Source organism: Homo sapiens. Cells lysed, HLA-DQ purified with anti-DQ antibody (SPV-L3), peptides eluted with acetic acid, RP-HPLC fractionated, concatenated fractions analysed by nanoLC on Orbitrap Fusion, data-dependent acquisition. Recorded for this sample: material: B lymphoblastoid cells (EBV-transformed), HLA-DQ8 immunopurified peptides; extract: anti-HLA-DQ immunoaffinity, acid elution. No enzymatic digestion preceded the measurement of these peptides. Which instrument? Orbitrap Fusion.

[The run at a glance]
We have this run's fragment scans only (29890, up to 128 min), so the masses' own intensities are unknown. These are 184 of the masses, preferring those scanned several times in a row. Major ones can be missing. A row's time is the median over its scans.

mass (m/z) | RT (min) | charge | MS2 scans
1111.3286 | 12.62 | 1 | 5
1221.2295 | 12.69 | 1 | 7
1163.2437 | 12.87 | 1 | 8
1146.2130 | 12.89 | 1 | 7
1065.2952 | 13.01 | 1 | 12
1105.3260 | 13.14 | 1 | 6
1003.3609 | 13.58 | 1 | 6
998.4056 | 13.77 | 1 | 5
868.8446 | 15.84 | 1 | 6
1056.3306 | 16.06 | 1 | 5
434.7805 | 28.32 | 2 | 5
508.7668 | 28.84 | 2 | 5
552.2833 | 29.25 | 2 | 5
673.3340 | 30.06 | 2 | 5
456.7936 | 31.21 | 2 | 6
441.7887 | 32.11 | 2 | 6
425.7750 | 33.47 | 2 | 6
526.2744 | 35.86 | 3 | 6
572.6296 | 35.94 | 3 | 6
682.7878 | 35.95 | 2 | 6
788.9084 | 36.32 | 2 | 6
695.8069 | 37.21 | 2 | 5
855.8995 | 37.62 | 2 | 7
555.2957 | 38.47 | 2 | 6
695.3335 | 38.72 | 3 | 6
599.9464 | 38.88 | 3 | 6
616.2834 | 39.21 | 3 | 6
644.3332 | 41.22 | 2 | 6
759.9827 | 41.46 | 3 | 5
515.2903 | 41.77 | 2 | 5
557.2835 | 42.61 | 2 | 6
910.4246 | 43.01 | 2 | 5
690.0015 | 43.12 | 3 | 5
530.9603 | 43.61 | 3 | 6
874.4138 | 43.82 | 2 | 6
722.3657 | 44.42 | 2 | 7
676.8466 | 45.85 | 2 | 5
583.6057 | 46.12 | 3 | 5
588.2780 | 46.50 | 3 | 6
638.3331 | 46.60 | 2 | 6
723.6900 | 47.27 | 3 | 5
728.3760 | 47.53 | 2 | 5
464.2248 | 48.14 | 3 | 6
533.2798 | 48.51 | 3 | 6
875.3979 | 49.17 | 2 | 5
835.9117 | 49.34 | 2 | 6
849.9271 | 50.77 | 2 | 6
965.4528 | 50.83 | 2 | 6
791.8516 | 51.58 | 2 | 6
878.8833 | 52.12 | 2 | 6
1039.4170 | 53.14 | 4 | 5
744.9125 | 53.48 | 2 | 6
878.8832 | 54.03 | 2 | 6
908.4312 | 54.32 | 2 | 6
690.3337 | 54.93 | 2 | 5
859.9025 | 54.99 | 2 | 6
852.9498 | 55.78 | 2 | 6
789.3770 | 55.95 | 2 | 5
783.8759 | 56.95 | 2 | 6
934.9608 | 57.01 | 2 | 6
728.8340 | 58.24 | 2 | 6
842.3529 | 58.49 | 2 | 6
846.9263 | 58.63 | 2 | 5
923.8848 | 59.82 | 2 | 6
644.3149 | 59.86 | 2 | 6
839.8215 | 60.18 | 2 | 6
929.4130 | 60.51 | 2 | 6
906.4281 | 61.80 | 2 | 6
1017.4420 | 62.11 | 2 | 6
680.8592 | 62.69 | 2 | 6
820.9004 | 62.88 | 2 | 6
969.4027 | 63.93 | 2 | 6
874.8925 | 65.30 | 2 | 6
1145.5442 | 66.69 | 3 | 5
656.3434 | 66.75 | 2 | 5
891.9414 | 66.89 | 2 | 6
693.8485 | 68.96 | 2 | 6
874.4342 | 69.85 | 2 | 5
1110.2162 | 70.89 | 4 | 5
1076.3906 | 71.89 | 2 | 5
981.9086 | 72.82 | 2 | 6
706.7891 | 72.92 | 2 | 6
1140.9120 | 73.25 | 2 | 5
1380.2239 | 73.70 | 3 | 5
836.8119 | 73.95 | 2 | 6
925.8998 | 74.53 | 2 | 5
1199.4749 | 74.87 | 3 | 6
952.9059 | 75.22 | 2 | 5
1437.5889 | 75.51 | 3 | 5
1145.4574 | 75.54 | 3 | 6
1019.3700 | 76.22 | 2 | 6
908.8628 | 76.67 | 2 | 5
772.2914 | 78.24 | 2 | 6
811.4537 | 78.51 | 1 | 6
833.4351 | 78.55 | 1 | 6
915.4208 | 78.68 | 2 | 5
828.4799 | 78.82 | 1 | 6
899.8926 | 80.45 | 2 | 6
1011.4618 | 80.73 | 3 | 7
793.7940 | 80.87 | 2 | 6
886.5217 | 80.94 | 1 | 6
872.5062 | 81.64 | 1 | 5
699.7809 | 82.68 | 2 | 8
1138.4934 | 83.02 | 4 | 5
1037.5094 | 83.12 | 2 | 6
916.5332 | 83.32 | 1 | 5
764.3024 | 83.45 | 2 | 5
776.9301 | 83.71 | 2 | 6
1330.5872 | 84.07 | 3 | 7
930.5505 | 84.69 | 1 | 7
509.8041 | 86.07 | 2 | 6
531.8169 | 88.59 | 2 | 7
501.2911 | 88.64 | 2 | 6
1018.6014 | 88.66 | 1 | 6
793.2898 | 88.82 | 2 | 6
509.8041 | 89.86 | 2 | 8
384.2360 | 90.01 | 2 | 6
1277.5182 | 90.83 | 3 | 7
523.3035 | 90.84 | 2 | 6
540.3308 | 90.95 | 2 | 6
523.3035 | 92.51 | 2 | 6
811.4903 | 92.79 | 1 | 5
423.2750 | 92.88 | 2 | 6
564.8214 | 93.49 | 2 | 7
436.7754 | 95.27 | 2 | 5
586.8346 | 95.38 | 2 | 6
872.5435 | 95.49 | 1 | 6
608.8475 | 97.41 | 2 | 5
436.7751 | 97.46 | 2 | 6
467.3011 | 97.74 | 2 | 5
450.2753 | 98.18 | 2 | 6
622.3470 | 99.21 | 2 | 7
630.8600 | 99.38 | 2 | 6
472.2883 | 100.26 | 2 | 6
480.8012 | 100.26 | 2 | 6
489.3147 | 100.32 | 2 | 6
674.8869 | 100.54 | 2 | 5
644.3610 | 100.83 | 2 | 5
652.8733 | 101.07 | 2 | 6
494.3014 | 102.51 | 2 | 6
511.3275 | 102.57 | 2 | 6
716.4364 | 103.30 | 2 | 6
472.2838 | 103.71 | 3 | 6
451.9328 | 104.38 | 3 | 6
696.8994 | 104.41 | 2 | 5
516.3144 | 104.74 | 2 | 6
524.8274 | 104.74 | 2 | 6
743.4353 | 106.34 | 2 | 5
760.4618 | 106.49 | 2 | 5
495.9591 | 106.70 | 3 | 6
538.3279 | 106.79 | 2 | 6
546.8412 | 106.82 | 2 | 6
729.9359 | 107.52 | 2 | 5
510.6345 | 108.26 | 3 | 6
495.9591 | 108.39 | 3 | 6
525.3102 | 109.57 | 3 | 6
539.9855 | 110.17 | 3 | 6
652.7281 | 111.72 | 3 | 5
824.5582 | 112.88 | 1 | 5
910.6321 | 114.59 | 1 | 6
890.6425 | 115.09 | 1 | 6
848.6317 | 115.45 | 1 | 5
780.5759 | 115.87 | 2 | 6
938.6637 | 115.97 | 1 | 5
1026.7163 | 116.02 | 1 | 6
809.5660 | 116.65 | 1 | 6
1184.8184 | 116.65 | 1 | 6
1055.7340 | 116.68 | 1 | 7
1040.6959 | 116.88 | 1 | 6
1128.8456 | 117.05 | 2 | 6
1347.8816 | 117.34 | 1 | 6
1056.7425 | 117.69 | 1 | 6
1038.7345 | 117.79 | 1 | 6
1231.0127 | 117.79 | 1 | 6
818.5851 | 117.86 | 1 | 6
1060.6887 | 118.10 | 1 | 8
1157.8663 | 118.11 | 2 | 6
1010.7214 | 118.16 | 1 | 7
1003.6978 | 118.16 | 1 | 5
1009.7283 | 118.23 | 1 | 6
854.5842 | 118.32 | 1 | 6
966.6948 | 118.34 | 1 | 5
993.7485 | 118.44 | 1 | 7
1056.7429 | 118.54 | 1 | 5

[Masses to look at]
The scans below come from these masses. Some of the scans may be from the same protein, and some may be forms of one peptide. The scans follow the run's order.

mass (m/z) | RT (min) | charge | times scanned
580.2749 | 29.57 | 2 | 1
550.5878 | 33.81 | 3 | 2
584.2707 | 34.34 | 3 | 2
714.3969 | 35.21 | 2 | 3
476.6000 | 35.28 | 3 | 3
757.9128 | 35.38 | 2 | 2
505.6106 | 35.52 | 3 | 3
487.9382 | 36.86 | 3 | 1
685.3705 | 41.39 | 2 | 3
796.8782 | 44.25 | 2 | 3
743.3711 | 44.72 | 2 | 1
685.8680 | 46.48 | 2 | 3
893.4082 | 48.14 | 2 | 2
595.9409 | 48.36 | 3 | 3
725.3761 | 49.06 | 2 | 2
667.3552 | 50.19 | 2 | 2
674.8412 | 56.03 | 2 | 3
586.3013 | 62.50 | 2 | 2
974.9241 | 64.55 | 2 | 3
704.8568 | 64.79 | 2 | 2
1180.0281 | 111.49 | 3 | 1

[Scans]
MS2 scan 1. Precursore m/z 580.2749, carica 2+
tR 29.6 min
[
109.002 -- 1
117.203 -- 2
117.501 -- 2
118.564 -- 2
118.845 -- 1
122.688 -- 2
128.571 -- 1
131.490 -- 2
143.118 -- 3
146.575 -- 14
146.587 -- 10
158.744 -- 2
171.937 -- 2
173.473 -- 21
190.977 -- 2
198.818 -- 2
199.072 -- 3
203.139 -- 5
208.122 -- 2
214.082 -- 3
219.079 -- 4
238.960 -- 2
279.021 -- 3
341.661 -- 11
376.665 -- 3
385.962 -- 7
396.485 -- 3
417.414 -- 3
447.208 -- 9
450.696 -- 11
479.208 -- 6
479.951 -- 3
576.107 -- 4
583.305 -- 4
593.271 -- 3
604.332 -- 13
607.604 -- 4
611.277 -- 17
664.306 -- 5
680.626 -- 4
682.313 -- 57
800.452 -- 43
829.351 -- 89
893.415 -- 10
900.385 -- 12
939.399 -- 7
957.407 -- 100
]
Ion assignments: y2 at 203.139; b6 at 611.277; b7 at 682.313; b7++ at 341.661; b8 at 829.351; b9 at 900.385; b9++ at 450.696; b10 at 957.407; b10++ at 479.208; b6-H2O at 593.271; b7-H2O at 664.306; b10-H2O at 939.399; AM(+15.99) internal at 219.079
Rank 1: HSVDTAAM(+15.99)AGLA [fairly confident]

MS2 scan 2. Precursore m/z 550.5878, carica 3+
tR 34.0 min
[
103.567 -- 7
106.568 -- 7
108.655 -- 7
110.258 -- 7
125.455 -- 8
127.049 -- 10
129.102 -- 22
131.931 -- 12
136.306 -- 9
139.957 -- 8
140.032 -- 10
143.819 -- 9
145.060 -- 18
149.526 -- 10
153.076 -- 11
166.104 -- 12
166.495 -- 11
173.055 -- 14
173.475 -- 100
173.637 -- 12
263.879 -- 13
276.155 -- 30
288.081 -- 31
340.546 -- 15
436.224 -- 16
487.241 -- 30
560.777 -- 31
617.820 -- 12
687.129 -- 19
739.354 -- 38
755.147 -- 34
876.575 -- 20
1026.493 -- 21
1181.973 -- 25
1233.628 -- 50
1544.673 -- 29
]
Ion assignments: y2 at 276.155; y8++ at 487.241; y9++ at 560.777; y10 at 1233.628; y12++ at 739.354; b2 at 173.055; b3 at 288.081; a2 at 145.060
Rank 1: DGDEIFHVDM(+15.99)AKKE [fairly confident]

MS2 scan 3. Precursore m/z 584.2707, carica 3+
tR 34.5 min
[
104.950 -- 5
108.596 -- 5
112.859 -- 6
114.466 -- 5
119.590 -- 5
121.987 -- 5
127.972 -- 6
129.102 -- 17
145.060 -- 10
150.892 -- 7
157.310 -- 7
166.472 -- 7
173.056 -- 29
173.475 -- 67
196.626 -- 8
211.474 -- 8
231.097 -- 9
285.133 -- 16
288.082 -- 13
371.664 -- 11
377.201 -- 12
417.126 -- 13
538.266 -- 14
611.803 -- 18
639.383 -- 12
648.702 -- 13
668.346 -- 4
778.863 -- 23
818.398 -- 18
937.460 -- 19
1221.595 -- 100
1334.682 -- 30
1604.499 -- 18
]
Relative to scan 2, this peptide measures about 101.05 Da heavier. Shared peaks include scan 2's b2 and b3. Moved by the same mass: that scan's y2 to 377.201 (y3 here), y10 to 1334.682 (y11 here).
Ion assignments: y3 at 377.201; y8 at 937.460; y10 at 1221.595; y11 at 1334.682; y14++ at 818.398; b2 at 173.056; b3 at 288.082; b4 at 417.126; y2-H2O at 231.097; a2 at 145.060; FH internal at 285.133
Rank 1: DGDEIFHVDM(+15.99)AKKET [confident]

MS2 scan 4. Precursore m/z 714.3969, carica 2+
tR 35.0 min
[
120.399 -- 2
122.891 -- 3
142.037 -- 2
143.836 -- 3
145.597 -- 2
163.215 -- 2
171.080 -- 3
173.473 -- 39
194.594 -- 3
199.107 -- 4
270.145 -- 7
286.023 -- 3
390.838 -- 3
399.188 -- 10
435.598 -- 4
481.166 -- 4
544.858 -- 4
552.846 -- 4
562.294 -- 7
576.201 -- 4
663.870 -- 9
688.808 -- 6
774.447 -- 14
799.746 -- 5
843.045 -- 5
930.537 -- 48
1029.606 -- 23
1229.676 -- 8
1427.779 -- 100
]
Ion assignments: y5 at 562.294; y7 at 774.447; y9 at 930.537; y10 at 1029.606; y12 at 1229.676; y13++ at 663.870; b2 at 199.107; b3 at 270.145; b4 at 399.188; precursor at 1427.779
Rank 1: TPAEVGVLVGKDRS [confident]

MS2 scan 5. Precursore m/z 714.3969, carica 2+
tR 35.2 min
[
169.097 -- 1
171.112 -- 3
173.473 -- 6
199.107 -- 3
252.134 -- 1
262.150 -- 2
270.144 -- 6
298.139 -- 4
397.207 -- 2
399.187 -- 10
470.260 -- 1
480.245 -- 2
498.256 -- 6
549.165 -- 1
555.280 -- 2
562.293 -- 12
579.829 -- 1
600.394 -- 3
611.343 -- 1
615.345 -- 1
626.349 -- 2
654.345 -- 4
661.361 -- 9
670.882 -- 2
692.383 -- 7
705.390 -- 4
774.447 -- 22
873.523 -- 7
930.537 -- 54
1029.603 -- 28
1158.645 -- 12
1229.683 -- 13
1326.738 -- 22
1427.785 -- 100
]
The same precursor as scan 4 and at about the same time. The peaks in common include scan 4's b2, b3, b4, y5, y7, y9, y10 and y12.
Ion assignments: y2 at 262.150; y5 at 562.293; y6 at 661.361; y7 at 774.447; y9 at 930.537; y10 at 1029.603; y11 at 1158.645; y11++ at 579.829; y12 at 1229.683; y12++ at 615.345; y13 at 1326.738; b2 at 199.107; b3 at 270.144; b4 at 399.187; b5 at 498.256; b6 at 555.280; b7 at 654.345; b3-H2O at 252.134; b5-H2O at 480.245; a2 at 171.112; a5 at 470.260; a7 at 626.349; precursor-H2O++ at 705.390; precursor at 1427.785; PA internal at 169.097; PAE internal at 298.139; PAEV internal at 397.207
Rank 1: TPAEVGVLVGKDRS [confident]

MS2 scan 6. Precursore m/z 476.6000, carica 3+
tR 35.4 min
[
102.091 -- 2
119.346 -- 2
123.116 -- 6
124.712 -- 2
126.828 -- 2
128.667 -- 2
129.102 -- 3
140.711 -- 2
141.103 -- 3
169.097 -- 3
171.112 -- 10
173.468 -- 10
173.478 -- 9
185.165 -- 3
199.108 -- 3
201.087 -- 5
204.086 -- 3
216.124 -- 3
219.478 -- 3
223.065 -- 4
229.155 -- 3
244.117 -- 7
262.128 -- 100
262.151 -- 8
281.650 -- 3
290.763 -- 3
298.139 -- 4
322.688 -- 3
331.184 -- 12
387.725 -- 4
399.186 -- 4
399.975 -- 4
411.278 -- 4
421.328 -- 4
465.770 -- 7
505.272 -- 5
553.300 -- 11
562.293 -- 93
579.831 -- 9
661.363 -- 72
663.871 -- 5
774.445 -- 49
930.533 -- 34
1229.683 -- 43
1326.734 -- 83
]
The same neutral mass as scan 4, at another charge and at about the same time. Recurring here: that scan's b2, b4, y5, y7, y9, y12 and y13++.
Ion assignments: y2 at 262.151; y4 at 505.272; y5 at 562.293; y5++ at 281.650; y6 at 661.363; y6++ at 331.184; y7 at 774.445; y7++ at 387.725; y9 at 930.533; y9++ at 465.770; y11++ at 579.831; y12 at 1229.683; y13 at 1326.734; y13++ at 663.871; b2 at 199.108; b4 at 399.186; a2 at 171.112; PA-CO internal at 141.103; PA internal at 169.097; AE internal at 201.087; PAE internal at 298.139; PAEVGV internal at 553.300
Rank 1: TPAEVGVLVGKDRS [confident]

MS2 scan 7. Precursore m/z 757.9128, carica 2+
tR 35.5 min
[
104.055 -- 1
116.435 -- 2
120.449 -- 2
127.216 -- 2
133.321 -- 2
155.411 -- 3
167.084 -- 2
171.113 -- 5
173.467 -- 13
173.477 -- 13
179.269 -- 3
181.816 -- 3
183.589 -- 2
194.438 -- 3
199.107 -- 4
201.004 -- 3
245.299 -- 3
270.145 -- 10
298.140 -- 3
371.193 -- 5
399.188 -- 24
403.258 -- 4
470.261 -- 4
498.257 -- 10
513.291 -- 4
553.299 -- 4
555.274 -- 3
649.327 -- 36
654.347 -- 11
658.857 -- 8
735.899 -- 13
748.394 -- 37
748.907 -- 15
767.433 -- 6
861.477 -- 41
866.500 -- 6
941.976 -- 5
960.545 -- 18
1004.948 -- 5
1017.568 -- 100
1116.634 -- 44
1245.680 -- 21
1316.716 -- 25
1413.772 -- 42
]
Against scan 4, this peptide measures about 87.03 Da heavier. Shared peaks include scan 4's b2, b3 and b4. Moved by the same mass: scan 4's y5 to 649.327 (y6 here), y7 to 861.477 (y8 here), y9 to 1017.568 (y10 here), y10 to 1116.634 (y11 here), y12 to 1316.716 (y13 here).
Ion assignments: y6 at 649.327; y7 at 748.394; y8 at 861.477; y9 at 960.545; y10 at 1017.568; y11 at 1116.634; y12 at 1245.680; y13 at 1316.716; y13++ at 658.857; y14 at 1413.772; b2 at 199.107; b3 at 270.145; b4 at 399.188; b5 at 498.257; b6 at 555.274; b7 at 654.347; b8 at 767.433; b9 at 866.500; a2 at 171.113; a4 at 371.193; a5 at 470.261; precursor-H2O++ at 748.907; PAE internal at 298.140; PAEVGV internal at 553.299
Rank 1: TPAEVGVLVGKDRSS [confident]

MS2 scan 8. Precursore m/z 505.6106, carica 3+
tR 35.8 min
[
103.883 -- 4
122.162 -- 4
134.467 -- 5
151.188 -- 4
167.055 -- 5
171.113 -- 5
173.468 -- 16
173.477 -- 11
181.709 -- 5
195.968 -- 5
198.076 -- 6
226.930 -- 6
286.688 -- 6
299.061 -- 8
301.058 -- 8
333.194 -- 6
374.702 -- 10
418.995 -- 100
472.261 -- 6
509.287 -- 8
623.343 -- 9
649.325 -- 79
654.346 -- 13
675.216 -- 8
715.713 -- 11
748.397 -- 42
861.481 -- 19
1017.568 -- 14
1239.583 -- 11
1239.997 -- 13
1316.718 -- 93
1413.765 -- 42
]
The same neutral mass as scan 7, at another charge and at about the same time. Shared peaks include scan 7's b7, y6, y7, y8, y10, y13 and y14.
Ion assignments: y6 at 649.325; y7 at 748.397; y7++ at 374.702; y8 at 861.481; y10 at 1017.568; y10++ at 509.287; y12++ at 623.343; y13 at 1316.718; y14 at 1413.765; b7 at 654.346; y9-NH3++ at 472.261; a2 at 171.113
Rank 1: TPAEVGVLVGKDRSS [confident]

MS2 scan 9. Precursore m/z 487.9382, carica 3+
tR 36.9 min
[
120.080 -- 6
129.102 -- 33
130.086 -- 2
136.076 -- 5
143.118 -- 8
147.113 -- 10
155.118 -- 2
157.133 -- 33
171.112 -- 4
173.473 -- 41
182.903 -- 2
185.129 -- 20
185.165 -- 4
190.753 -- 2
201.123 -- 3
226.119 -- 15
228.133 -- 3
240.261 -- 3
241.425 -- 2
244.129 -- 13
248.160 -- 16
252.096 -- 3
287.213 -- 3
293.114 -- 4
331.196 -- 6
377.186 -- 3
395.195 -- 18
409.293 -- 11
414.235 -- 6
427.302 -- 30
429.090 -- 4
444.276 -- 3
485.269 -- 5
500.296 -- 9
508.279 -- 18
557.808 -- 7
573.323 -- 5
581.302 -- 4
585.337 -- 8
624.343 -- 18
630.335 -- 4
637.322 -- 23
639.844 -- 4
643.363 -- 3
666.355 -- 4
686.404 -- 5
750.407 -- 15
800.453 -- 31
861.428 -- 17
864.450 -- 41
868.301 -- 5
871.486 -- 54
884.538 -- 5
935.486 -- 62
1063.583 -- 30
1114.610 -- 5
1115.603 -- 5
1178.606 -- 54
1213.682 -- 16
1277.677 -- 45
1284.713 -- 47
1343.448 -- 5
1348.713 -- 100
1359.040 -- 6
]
Ion assignments: y1 at 147.113; y2 at 248.160; y3 at 395.195; y4 at 508.279; y5 at 637.322; y6 at 750.407; y7 at 864.450; y8 at 935.486; y9 at 1063.583; y10 at 1178.606; y11 at 1277.677; y12 at 1348.713; b2 at 185.129; y1-H2O at 129.102; y1-NH3 at 130.086; y3-CH4SO at 331.196; y3-H2O at 377.186; y5-CH4SO at 573.323; y6-CH4SO at 686.404; y7-CH4SO at 800.453; y8-CH4SO at 871.486; y10-CH4SO at 1114.610; y11-CH4SO at 1213.682; y11-H2O++ at 630.335; y12-CH4SO at 1284.713; a2 at 157.133; AV-CO internal at 143.118; AV internal at 171.112; NL internal at 228.133; DK internal at 244.129; AVDK internal at 414.235
Rank 1: IAVDKANLEIM(+15.99)TK [confident]

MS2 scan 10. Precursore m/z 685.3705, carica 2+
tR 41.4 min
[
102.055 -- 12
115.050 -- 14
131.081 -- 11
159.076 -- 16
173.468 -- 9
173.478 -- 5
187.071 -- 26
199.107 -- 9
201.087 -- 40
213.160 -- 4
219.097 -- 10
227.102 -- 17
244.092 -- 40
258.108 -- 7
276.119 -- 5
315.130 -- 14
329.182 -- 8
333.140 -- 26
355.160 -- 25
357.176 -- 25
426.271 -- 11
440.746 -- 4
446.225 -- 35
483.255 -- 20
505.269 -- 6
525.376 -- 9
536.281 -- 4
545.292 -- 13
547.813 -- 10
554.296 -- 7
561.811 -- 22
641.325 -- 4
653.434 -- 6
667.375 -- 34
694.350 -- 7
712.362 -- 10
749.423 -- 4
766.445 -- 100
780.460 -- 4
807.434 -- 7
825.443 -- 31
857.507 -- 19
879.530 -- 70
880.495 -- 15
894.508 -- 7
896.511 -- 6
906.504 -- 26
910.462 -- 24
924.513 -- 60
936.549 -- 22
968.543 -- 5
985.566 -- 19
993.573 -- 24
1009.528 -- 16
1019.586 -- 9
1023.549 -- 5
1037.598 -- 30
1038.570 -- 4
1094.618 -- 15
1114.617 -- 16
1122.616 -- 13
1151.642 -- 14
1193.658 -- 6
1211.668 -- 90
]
Ion assignments: y2 at 219.097; y3 at 276.119; y4 at 333.140; y5 at 446.225; y6 at 545.292; y9 at 857.507; y10 at 985.566; y11 at 1114.617; y12 at 1211.668; b2 at 159.076; b6 at 641.325; b7 at 712.362; b8 at 825.443; b9 at 924.513; b10 at 1037.598; b11 at 1094.618; b11++ at 547.813; b12 at 1151.642; y2-H2O at 201.087; y3-H2O at 258.108; y4-H2O at 315.130; y10-NH3 at 968.543; y12-H2O at 1193.658; b7-H2O at 694.350; b8-H2O at 807.434; b9-H2O at 906.504; b10-H2O at 1019.586; a2 at 131.081; GG internal at 115.050; GE internal at 187.071; TP internal at 199.107; LV internal at 213.160; PE internal at 227.102; GGE internal at 244.092; PEQ internal at 355.160; IGGE internal at 357.176; PEQK internal at 483.255; PEQKA internal at 554.296; PEQKAL internal at 667.375; imm E at 102.055
Rank 1: GTPEQKALVIGGEA [confident]

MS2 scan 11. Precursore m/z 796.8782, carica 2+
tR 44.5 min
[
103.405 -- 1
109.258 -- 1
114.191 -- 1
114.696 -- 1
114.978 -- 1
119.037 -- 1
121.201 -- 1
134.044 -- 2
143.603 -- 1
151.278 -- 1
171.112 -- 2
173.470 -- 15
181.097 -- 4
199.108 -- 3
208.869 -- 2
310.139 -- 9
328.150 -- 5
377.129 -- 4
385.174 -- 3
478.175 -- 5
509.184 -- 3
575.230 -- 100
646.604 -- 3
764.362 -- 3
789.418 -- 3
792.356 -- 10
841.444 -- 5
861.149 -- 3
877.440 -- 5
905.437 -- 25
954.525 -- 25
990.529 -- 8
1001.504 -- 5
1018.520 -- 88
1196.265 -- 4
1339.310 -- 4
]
Ion assignments: y1 at 134.044; y4 at 377.129; y5 at 478.175; y6 at 575.230; b7 at 792.356; b8 at 905.437; b9 at 1018.520; b2-NH3 at 199.108; b8-CH4SO at 841.444; b9-CH4SO at 954.525; b9-NH3 at 1001.504; a7 at 764.362; a8 at 877.440; a9 at 990.529; PTE-H2O internal at 310.139; PTE internal at 328.150
Rank 1: KSSEM(+15.99)NVLIPTEGGD [fairly confident]

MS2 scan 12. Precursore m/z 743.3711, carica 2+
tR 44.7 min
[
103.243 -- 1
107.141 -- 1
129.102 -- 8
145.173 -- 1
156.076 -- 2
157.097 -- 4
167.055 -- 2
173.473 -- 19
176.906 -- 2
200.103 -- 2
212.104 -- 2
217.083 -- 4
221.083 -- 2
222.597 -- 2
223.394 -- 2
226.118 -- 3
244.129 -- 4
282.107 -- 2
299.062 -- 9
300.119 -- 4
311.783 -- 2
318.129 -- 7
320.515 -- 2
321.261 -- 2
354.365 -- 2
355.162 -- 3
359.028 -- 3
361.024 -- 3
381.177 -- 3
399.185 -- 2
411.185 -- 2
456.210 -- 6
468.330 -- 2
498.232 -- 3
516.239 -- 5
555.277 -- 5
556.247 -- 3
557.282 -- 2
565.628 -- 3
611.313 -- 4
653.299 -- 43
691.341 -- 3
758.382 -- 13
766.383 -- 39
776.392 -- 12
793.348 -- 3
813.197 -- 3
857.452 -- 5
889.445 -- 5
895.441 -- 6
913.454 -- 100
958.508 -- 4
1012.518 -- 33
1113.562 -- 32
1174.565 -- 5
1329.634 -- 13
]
Ion assignments: y1 at 156.076; y4 at 556.247; y5 at 653.299; y6 at 766.383; y7 at 913.454; y8 at 1012.518; y9 at 1113.562; y9++ at 557.282; y11 at 1329.634; b2 at 157.097; b3 at 244.129; y7-H2O at 895.441; b3-H2O at 226.118; b4-H2O at 355.162; b5-H2O at 456.210; b6-H2O at 555.277; a2 at 129.102; SE internal at 217.083; SET-H2O internal at 300.119; SET internal at 318.129; PRED internal at 498.232
Rank 1: GVSETVFLPREDH [confident]

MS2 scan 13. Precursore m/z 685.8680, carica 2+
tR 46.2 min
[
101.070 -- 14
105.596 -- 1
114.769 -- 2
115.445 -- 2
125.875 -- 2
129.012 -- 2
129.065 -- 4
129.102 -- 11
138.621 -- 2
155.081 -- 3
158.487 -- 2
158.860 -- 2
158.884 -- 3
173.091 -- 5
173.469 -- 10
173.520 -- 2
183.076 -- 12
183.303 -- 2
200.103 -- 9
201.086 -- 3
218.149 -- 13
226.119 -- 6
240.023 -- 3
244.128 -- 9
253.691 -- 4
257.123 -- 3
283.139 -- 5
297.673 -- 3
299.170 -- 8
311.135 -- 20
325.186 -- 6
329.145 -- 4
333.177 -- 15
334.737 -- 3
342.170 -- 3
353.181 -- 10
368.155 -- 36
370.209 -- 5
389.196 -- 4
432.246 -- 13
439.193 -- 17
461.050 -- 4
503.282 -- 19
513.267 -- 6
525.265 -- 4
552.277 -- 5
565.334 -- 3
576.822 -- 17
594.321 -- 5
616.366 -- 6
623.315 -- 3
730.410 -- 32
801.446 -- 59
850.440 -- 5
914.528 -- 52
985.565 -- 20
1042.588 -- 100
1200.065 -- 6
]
Ion assignments: y2 at 218.149; y3 at 333.177; y4 at 432.246; y5 at 503.282; y6 at 616.366; y7 at 730.410; y8 at 801.446; y9 at 914.528; y10 at 985.565; y11 at 1042.588; b2 at 201.086; b3 at 329.145; y12-H2O++ at 576.822; b2-H2O at 183.076; b3-H2O at 311.135; b4-H2O at 368.155; b5-H2O at 439.193; b6-H2O at 552.277; b7-H2O at 623.315; b9-H2O at 850.440; a2 at 173.091; GA internal at 129.065; AQ internal at 200.103; DK internal at 244.128; AQG internal at 257.123; LAN internal at 299.170; QGAL internal at 370.209; imm Q at 101.070
Rank 1: EAQGALANIAVDKA [confident]

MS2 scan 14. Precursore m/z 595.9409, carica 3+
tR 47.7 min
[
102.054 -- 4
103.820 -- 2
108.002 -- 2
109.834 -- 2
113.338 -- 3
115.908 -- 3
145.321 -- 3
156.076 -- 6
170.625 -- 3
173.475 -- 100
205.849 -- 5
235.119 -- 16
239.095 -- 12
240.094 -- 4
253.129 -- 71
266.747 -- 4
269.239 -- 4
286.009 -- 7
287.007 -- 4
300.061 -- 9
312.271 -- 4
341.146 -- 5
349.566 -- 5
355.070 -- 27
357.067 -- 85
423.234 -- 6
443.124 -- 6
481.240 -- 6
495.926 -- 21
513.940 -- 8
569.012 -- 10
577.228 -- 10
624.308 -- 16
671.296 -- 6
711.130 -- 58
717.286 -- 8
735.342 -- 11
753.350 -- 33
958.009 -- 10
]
Ion assignments: y1 at 156.076; y2 at 253.129; y4 at 423.234; y6 at 624.308; y7 at 753.350; b6 at 577.228; y2-H2O at 235.119; y7-H2O at 735.342; b4-H2O at 341.146; b8-CH4SO at 671.296; b8-H2O at 717.286; a1 at 102.054
Rank 1: ESAAM(+15.99)AASANIENSGLPH [fairly confident]

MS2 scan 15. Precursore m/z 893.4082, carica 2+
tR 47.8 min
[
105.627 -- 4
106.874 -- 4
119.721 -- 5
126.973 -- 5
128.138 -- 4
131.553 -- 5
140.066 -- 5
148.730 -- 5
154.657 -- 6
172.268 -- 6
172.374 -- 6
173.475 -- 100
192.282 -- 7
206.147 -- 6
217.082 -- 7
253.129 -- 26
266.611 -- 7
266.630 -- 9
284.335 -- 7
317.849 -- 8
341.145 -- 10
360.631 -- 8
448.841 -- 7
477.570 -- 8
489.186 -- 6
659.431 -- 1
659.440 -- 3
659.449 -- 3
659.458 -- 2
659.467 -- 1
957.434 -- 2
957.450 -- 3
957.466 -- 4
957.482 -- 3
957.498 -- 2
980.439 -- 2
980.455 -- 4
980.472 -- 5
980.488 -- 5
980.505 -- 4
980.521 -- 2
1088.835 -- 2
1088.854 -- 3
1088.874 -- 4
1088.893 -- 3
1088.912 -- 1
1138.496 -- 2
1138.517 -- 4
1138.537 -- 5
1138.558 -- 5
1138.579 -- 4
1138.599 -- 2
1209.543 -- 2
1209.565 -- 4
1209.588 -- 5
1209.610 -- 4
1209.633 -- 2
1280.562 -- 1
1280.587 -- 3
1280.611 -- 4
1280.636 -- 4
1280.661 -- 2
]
Ion assignments: y2 at 253.129; y9 at 980.472; y11 at 1138.558; y12 at 1209.588; y13 at 1280.611; b2 at 217.082; b4-H2O at 341.145
Rank 1: ESAAM(+15.99)AASANIENSGLPH [fairly confident]

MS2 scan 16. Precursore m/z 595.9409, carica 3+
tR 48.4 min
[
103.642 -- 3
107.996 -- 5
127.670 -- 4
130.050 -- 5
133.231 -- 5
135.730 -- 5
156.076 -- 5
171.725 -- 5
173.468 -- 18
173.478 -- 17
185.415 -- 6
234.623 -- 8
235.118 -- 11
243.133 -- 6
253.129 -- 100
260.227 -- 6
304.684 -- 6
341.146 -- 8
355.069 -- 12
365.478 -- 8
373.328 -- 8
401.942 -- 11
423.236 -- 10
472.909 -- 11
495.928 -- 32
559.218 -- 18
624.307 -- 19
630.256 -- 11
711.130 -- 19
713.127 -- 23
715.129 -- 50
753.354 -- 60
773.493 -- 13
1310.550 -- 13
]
The same precursor as scan 14. The peaks in common include that scan's y1, y2, y4, y6 and y7.
Ion assignments: y1 at 156.076; y2 at 253.129; y4 at 423.236; y6 at 624.307; y7 at 753.354; y2-H2O at 235.118; b4-H2O at 341.146; b6-H2O at 559.218; b7-H2O at 630.256; IE internal at 243.133
Rank 1: ESAAM(+15.99)AASANIENSGLPH [fairly confident]

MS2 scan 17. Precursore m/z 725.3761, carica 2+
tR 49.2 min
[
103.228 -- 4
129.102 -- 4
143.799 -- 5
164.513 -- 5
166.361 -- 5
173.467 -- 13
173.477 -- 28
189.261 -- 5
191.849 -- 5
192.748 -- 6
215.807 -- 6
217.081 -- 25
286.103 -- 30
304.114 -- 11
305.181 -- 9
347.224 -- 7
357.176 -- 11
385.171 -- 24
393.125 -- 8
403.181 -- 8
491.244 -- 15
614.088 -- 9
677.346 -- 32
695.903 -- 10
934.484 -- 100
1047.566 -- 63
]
Ion assignments: y3 at 305.181; y5 at 491.244; y7 at 677.346; y10 at 934.484; y11 at 1047.566; b2 at 217.081; b3 at 304.114; b4 at 403.181; b3-H2O at 286.103; b4-H2O at 385.171
Rank 1: TDSVLGTVSVADTKG [confident]

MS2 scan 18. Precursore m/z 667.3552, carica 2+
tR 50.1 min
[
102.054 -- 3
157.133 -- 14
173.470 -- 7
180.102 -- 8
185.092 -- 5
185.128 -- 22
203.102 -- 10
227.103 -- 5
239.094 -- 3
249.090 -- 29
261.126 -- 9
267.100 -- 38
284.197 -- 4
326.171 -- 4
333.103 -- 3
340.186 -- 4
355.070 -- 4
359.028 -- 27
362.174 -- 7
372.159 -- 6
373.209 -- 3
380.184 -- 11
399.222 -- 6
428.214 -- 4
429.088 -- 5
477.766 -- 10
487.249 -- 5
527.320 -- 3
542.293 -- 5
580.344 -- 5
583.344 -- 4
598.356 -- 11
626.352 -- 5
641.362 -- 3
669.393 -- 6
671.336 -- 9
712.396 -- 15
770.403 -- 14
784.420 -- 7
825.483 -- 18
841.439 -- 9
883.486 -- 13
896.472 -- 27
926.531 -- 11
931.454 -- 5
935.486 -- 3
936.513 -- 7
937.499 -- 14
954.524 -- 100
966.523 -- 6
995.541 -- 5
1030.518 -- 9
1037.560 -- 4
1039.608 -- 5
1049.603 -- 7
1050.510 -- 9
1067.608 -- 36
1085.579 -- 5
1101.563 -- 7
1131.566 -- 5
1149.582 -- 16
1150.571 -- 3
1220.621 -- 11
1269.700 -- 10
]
Relative to scan 9, this peptide measures about 128.10 Da lighter. The peaks in common include scan 9's b2. Shifted by that mass: scan 9's y3 to 267.100 (y2 here), y4 to 380.184 (y3 here), y9 to 935.486 (y8 here), y10 to 1050.510 (y9 here), y11 to 1149.582 (y10 here).
Ion assignments: y2 at 267.100; y3 at 380.184; y8 at 935.486; y9 at 1050.510; y10 at 1149.582; y11 at 1220.621; b2 at 185.128; b3 at 284.197; b4 at 399.222; b5 at 527.320; b6 at 598.356; b7 at 712.396; b8 at 825.483; b9 at 954.524; b9++ at 477.766; b10 at 1067.608; y1-H2O at 102.054; y2-CH4SO at 203.102; y2-H2O at 249.090; y3-H2O at 362.174; y10-CH4SO at 1085.579; y10-H2O at 1131.566; b6-H2O at 580.344; b9-H2O at 936.513; b9-NH3 at 937.499; b10-H2O at 1049.603; a2 at 157.133; a9 at 926.531; a10 at 1039.608; IM(+15.99) internal at 261.126; ANLE internal at 428.214
Rank 1: IAVDKANLEIM(+15.99)T [confident]

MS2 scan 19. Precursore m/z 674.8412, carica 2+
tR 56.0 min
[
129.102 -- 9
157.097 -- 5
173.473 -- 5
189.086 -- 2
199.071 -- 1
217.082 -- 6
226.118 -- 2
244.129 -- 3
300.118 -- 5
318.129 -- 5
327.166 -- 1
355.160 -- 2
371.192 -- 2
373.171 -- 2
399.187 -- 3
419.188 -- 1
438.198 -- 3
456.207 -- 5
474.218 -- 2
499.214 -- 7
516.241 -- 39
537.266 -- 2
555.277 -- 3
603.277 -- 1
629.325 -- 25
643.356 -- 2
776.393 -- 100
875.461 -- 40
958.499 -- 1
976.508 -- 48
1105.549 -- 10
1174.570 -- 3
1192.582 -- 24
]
Compared with scan 12, this peptide measures about 137.06 Da lighter. The peaks in common include scan 12's b2 and b3. Shifted by that mass: that scan's y4 to 419.188 (y3 here), y5 to 516.241 (y4 here), y6 to 629.325 (y5 here), y7 to 776.393 (y6 here), y8 to 875.461 (y7 here).
Ion assignments: y3 at 419.188; y4 at 516.241; y5 at 629.325; y6 at 776.393; y7 at 875.461; y8 at 976.508; y9 at 1105.549; y10 at 1192.582; b2 at 157.097; b3 at 244.129; b4 at 373.171; b5 at 474.218; y4-NH3 at 499.214; y8-H2O at 958.499; y10-H2O at 1174.570; b3-H2O at 226.118; b4-H2O at 355.160; b5-H2O at 456.207; b6-H2O at 555.277; a2 at 129.102; SE-CO internal at 189.086; SE-H2O internal at 199.071; SE internal at 217.082; SET-H2O internal at 300.118; SET internal at 318.129
Rank 1: GVSETVFLPRED [confident]

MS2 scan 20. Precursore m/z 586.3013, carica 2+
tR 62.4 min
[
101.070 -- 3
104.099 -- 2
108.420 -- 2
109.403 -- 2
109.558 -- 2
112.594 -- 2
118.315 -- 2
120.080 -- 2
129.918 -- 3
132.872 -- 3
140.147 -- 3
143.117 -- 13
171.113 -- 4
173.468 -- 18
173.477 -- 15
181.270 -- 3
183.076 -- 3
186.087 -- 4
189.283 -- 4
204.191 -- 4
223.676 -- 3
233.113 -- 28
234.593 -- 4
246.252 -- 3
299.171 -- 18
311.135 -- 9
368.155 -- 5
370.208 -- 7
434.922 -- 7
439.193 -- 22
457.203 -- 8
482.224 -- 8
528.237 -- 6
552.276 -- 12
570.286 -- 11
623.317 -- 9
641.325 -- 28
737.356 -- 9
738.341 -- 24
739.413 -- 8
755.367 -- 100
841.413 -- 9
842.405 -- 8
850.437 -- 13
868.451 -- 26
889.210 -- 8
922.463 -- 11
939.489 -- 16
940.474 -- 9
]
Ion assignments: y2 at 233.113; b5 at 457.203; b6 at 570.286; b7 at 641.325; b8 at 755.367; b9 at 868.451; b10 at 939.489; b2-H2O at 183.076; b3-H2O at 311.135; b4-H2O at 368.155; b5-H2O at 439.193; b6-H2O at 552.276; b7-H2O at 623.317; b8-H2O at 737.356; b8-NH3 at 738.341; b9-H2O at 850.437; b10-NH3 at 922.463; AV-CO internal at 143.117; AV internal at 171.113; QG internal at 186.087; LAN internal at 299.171; QGAL internal at 370.208; imm Q at 101.070
Rank 1: EAQGALANIAVD [confident]

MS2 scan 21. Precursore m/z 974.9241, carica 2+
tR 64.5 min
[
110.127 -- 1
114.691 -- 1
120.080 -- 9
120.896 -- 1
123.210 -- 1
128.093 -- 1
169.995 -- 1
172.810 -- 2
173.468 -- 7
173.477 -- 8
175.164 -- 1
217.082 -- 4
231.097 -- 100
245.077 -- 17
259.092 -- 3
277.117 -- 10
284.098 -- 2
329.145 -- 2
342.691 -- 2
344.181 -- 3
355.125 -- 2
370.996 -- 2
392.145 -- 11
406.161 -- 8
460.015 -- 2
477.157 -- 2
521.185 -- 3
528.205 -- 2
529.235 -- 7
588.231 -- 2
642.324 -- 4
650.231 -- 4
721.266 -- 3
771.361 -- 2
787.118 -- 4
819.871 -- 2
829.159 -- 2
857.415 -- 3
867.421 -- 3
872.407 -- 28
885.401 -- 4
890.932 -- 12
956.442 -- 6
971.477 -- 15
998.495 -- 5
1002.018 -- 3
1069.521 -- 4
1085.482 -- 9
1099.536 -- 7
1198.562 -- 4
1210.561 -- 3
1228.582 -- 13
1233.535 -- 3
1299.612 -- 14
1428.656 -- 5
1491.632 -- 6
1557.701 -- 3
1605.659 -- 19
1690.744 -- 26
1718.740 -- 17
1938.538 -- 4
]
Ion assignments: y2 at 231.097; y3 at 344.181; y7 at 872.407; y8 at 971.477; y9 at 1099.536; y10 at 1228.582; y11 at 1299.612; y12 at 1428.656; y13 at 1557.701; b2 at 245.077; b3 at 392.145; b4 at 521.185; b5 at 650.231; b6 at 721.266; b10 at 1233.535; b12 at 1491.632; b13 at 1605.659; b14 at 1718.740; y10-H2O at 1210.561; a2 at 217.082; a14 at 1690.744; EE internal at 259.092; EF internal at 277.117; AEQ internal at 329.145; EFE internal at 406.161; REEN internal at 529.235; imm F at 120.080
Rank 1: DEFEEAEQVREENLPD [confident]

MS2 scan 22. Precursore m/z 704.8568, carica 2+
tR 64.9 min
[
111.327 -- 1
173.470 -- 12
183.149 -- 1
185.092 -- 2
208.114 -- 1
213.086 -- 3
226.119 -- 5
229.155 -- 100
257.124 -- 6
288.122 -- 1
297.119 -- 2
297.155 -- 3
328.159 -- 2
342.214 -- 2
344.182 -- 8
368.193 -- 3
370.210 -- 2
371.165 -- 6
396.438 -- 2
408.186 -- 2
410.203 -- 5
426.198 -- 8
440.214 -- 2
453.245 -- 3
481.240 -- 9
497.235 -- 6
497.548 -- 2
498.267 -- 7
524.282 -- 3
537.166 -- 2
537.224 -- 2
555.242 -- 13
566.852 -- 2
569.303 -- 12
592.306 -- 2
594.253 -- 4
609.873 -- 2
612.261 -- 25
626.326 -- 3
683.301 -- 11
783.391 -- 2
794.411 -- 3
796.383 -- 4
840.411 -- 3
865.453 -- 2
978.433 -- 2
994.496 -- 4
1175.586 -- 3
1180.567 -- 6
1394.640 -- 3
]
Ion assignments: y2 at 229.155; y3 at 344.182; y8 at 783.391; y9 at 840.411; b4 at 257.124; b6 at 498.267; b7 at 569.303; b8 at 626.326; b10 at 794.411; b11 at 865.453; b12 at 994.496; b14 at 1180.567; b6-NH3 at 481.240; DP-CO internal at 185.092; DP internal at 213.086; AGP internal at 226.119; AGPA internal at 297.155; GAAQ internal at 328.159; QLAG internal at 370.210; PAAEA internal at 440.214; PAAEAD internal at 555.242
Rank 1: GGAAQLAGPAAEADPL [confident]

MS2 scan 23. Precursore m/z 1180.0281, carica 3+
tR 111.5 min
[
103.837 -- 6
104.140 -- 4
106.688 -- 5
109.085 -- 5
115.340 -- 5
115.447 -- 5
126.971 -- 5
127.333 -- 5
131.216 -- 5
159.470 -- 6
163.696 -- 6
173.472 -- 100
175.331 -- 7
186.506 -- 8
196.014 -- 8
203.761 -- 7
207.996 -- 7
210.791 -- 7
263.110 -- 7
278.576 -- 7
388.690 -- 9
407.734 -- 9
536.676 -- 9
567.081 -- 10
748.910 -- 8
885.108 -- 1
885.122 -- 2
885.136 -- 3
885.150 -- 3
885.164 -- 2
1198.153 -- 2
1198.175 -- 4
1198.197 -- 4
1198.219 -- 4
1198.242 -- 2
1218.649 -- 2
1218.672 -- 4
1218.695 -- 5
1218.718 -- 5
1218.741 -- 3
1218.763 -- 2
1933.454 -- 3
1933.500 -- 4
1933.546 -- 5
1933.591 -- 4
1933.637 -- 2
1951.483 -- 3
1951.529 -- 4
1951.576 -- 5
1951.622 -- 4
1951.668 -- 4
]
Ion assignments: none made
Rank 1: no reliable match

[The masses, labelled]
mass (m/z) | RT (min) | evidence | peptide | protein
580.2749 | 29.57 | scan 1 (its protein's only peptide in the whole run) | HSVDTAAM(+15.99)AGLA | TCN2 (rests on one peptide)
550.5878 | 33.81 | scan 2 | DGDEIFHVDM(+15.99)AKKE | HLA-DRA
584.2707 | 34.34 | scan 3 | DGDEIFHVDM(+15.99)AKKET | HLA-DRA
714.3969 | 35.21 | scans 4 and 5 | TPAEVGVLVGKDRS | PFN1
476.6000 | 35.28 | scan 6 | TPAEVGVLVGKDRS | PFN1
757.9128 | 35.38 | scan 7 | TPAEVGVLVGKDRSS | PFN1
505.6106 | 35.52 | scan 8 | TPAEVGVLVGKDRSS | PFN1
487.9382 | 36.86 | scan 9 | IAVDKANLEIM(+15.99)TK | HLA-DRA
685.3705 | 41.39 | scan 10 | GTPEQKALVIGGEA | HEXA
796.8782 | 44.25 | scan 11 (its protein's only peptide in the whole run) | KSSEM(+15.99)NVLIPTEGGD | CAP1 (rests on one peptide)
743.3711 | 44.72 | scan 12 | GVSETVFLPREDH | HLA-DRA
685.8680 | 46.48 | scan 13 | EAQGALANIAVDKA | HLA-DRA
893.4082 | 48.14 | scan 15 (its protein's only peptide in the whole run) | ESAAM(+15.99)AASANIENSGLPH | TMEM123 (rests on one peptide)
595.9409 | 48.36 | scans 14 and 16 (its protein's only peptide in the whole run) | ESAAM(+15.99)AASANIENSGLPH | TMEM123 (rests on one peptide)
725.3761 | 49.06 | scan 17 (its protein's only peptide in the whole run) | TDSVLGTVSVADTKG | LDLR (rests on one peptide)
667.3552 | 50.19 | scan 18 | IAVDKANLEIM(+15.99)T | HLA-DRA
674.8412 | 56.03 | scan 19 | GVSETVFLPRED | HLA-DRA
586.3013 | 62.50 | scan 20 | EAQGALANIAVD | HLA-DRA
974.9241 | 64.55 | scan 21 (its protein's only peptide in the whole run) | DEFEEAEQVREENLPD | GOLIM4 (rests on one peptide)
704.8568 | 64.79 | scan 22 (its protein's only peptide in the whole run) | GGAAQLAGPAAEADPL | RNF114 (rests on one peptide)
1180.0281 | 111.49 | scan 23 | unlabelled | -

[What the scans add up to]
- Scans 2, 3, 9, 12, 13, 18, 19 and 20: 8 peptides of HLA class II histocompatibility antigen, DR alpha chain (HLA-DRA, P01903). These scans cover residues 52-66, 80-100 and 156-168 of its 254 residues.
- Scans 4, 5, 6, 7 and 8: 2 peptides of Profilin-1 (PFN1, P07737). These scans cover residues 44-58 of its 140 residues.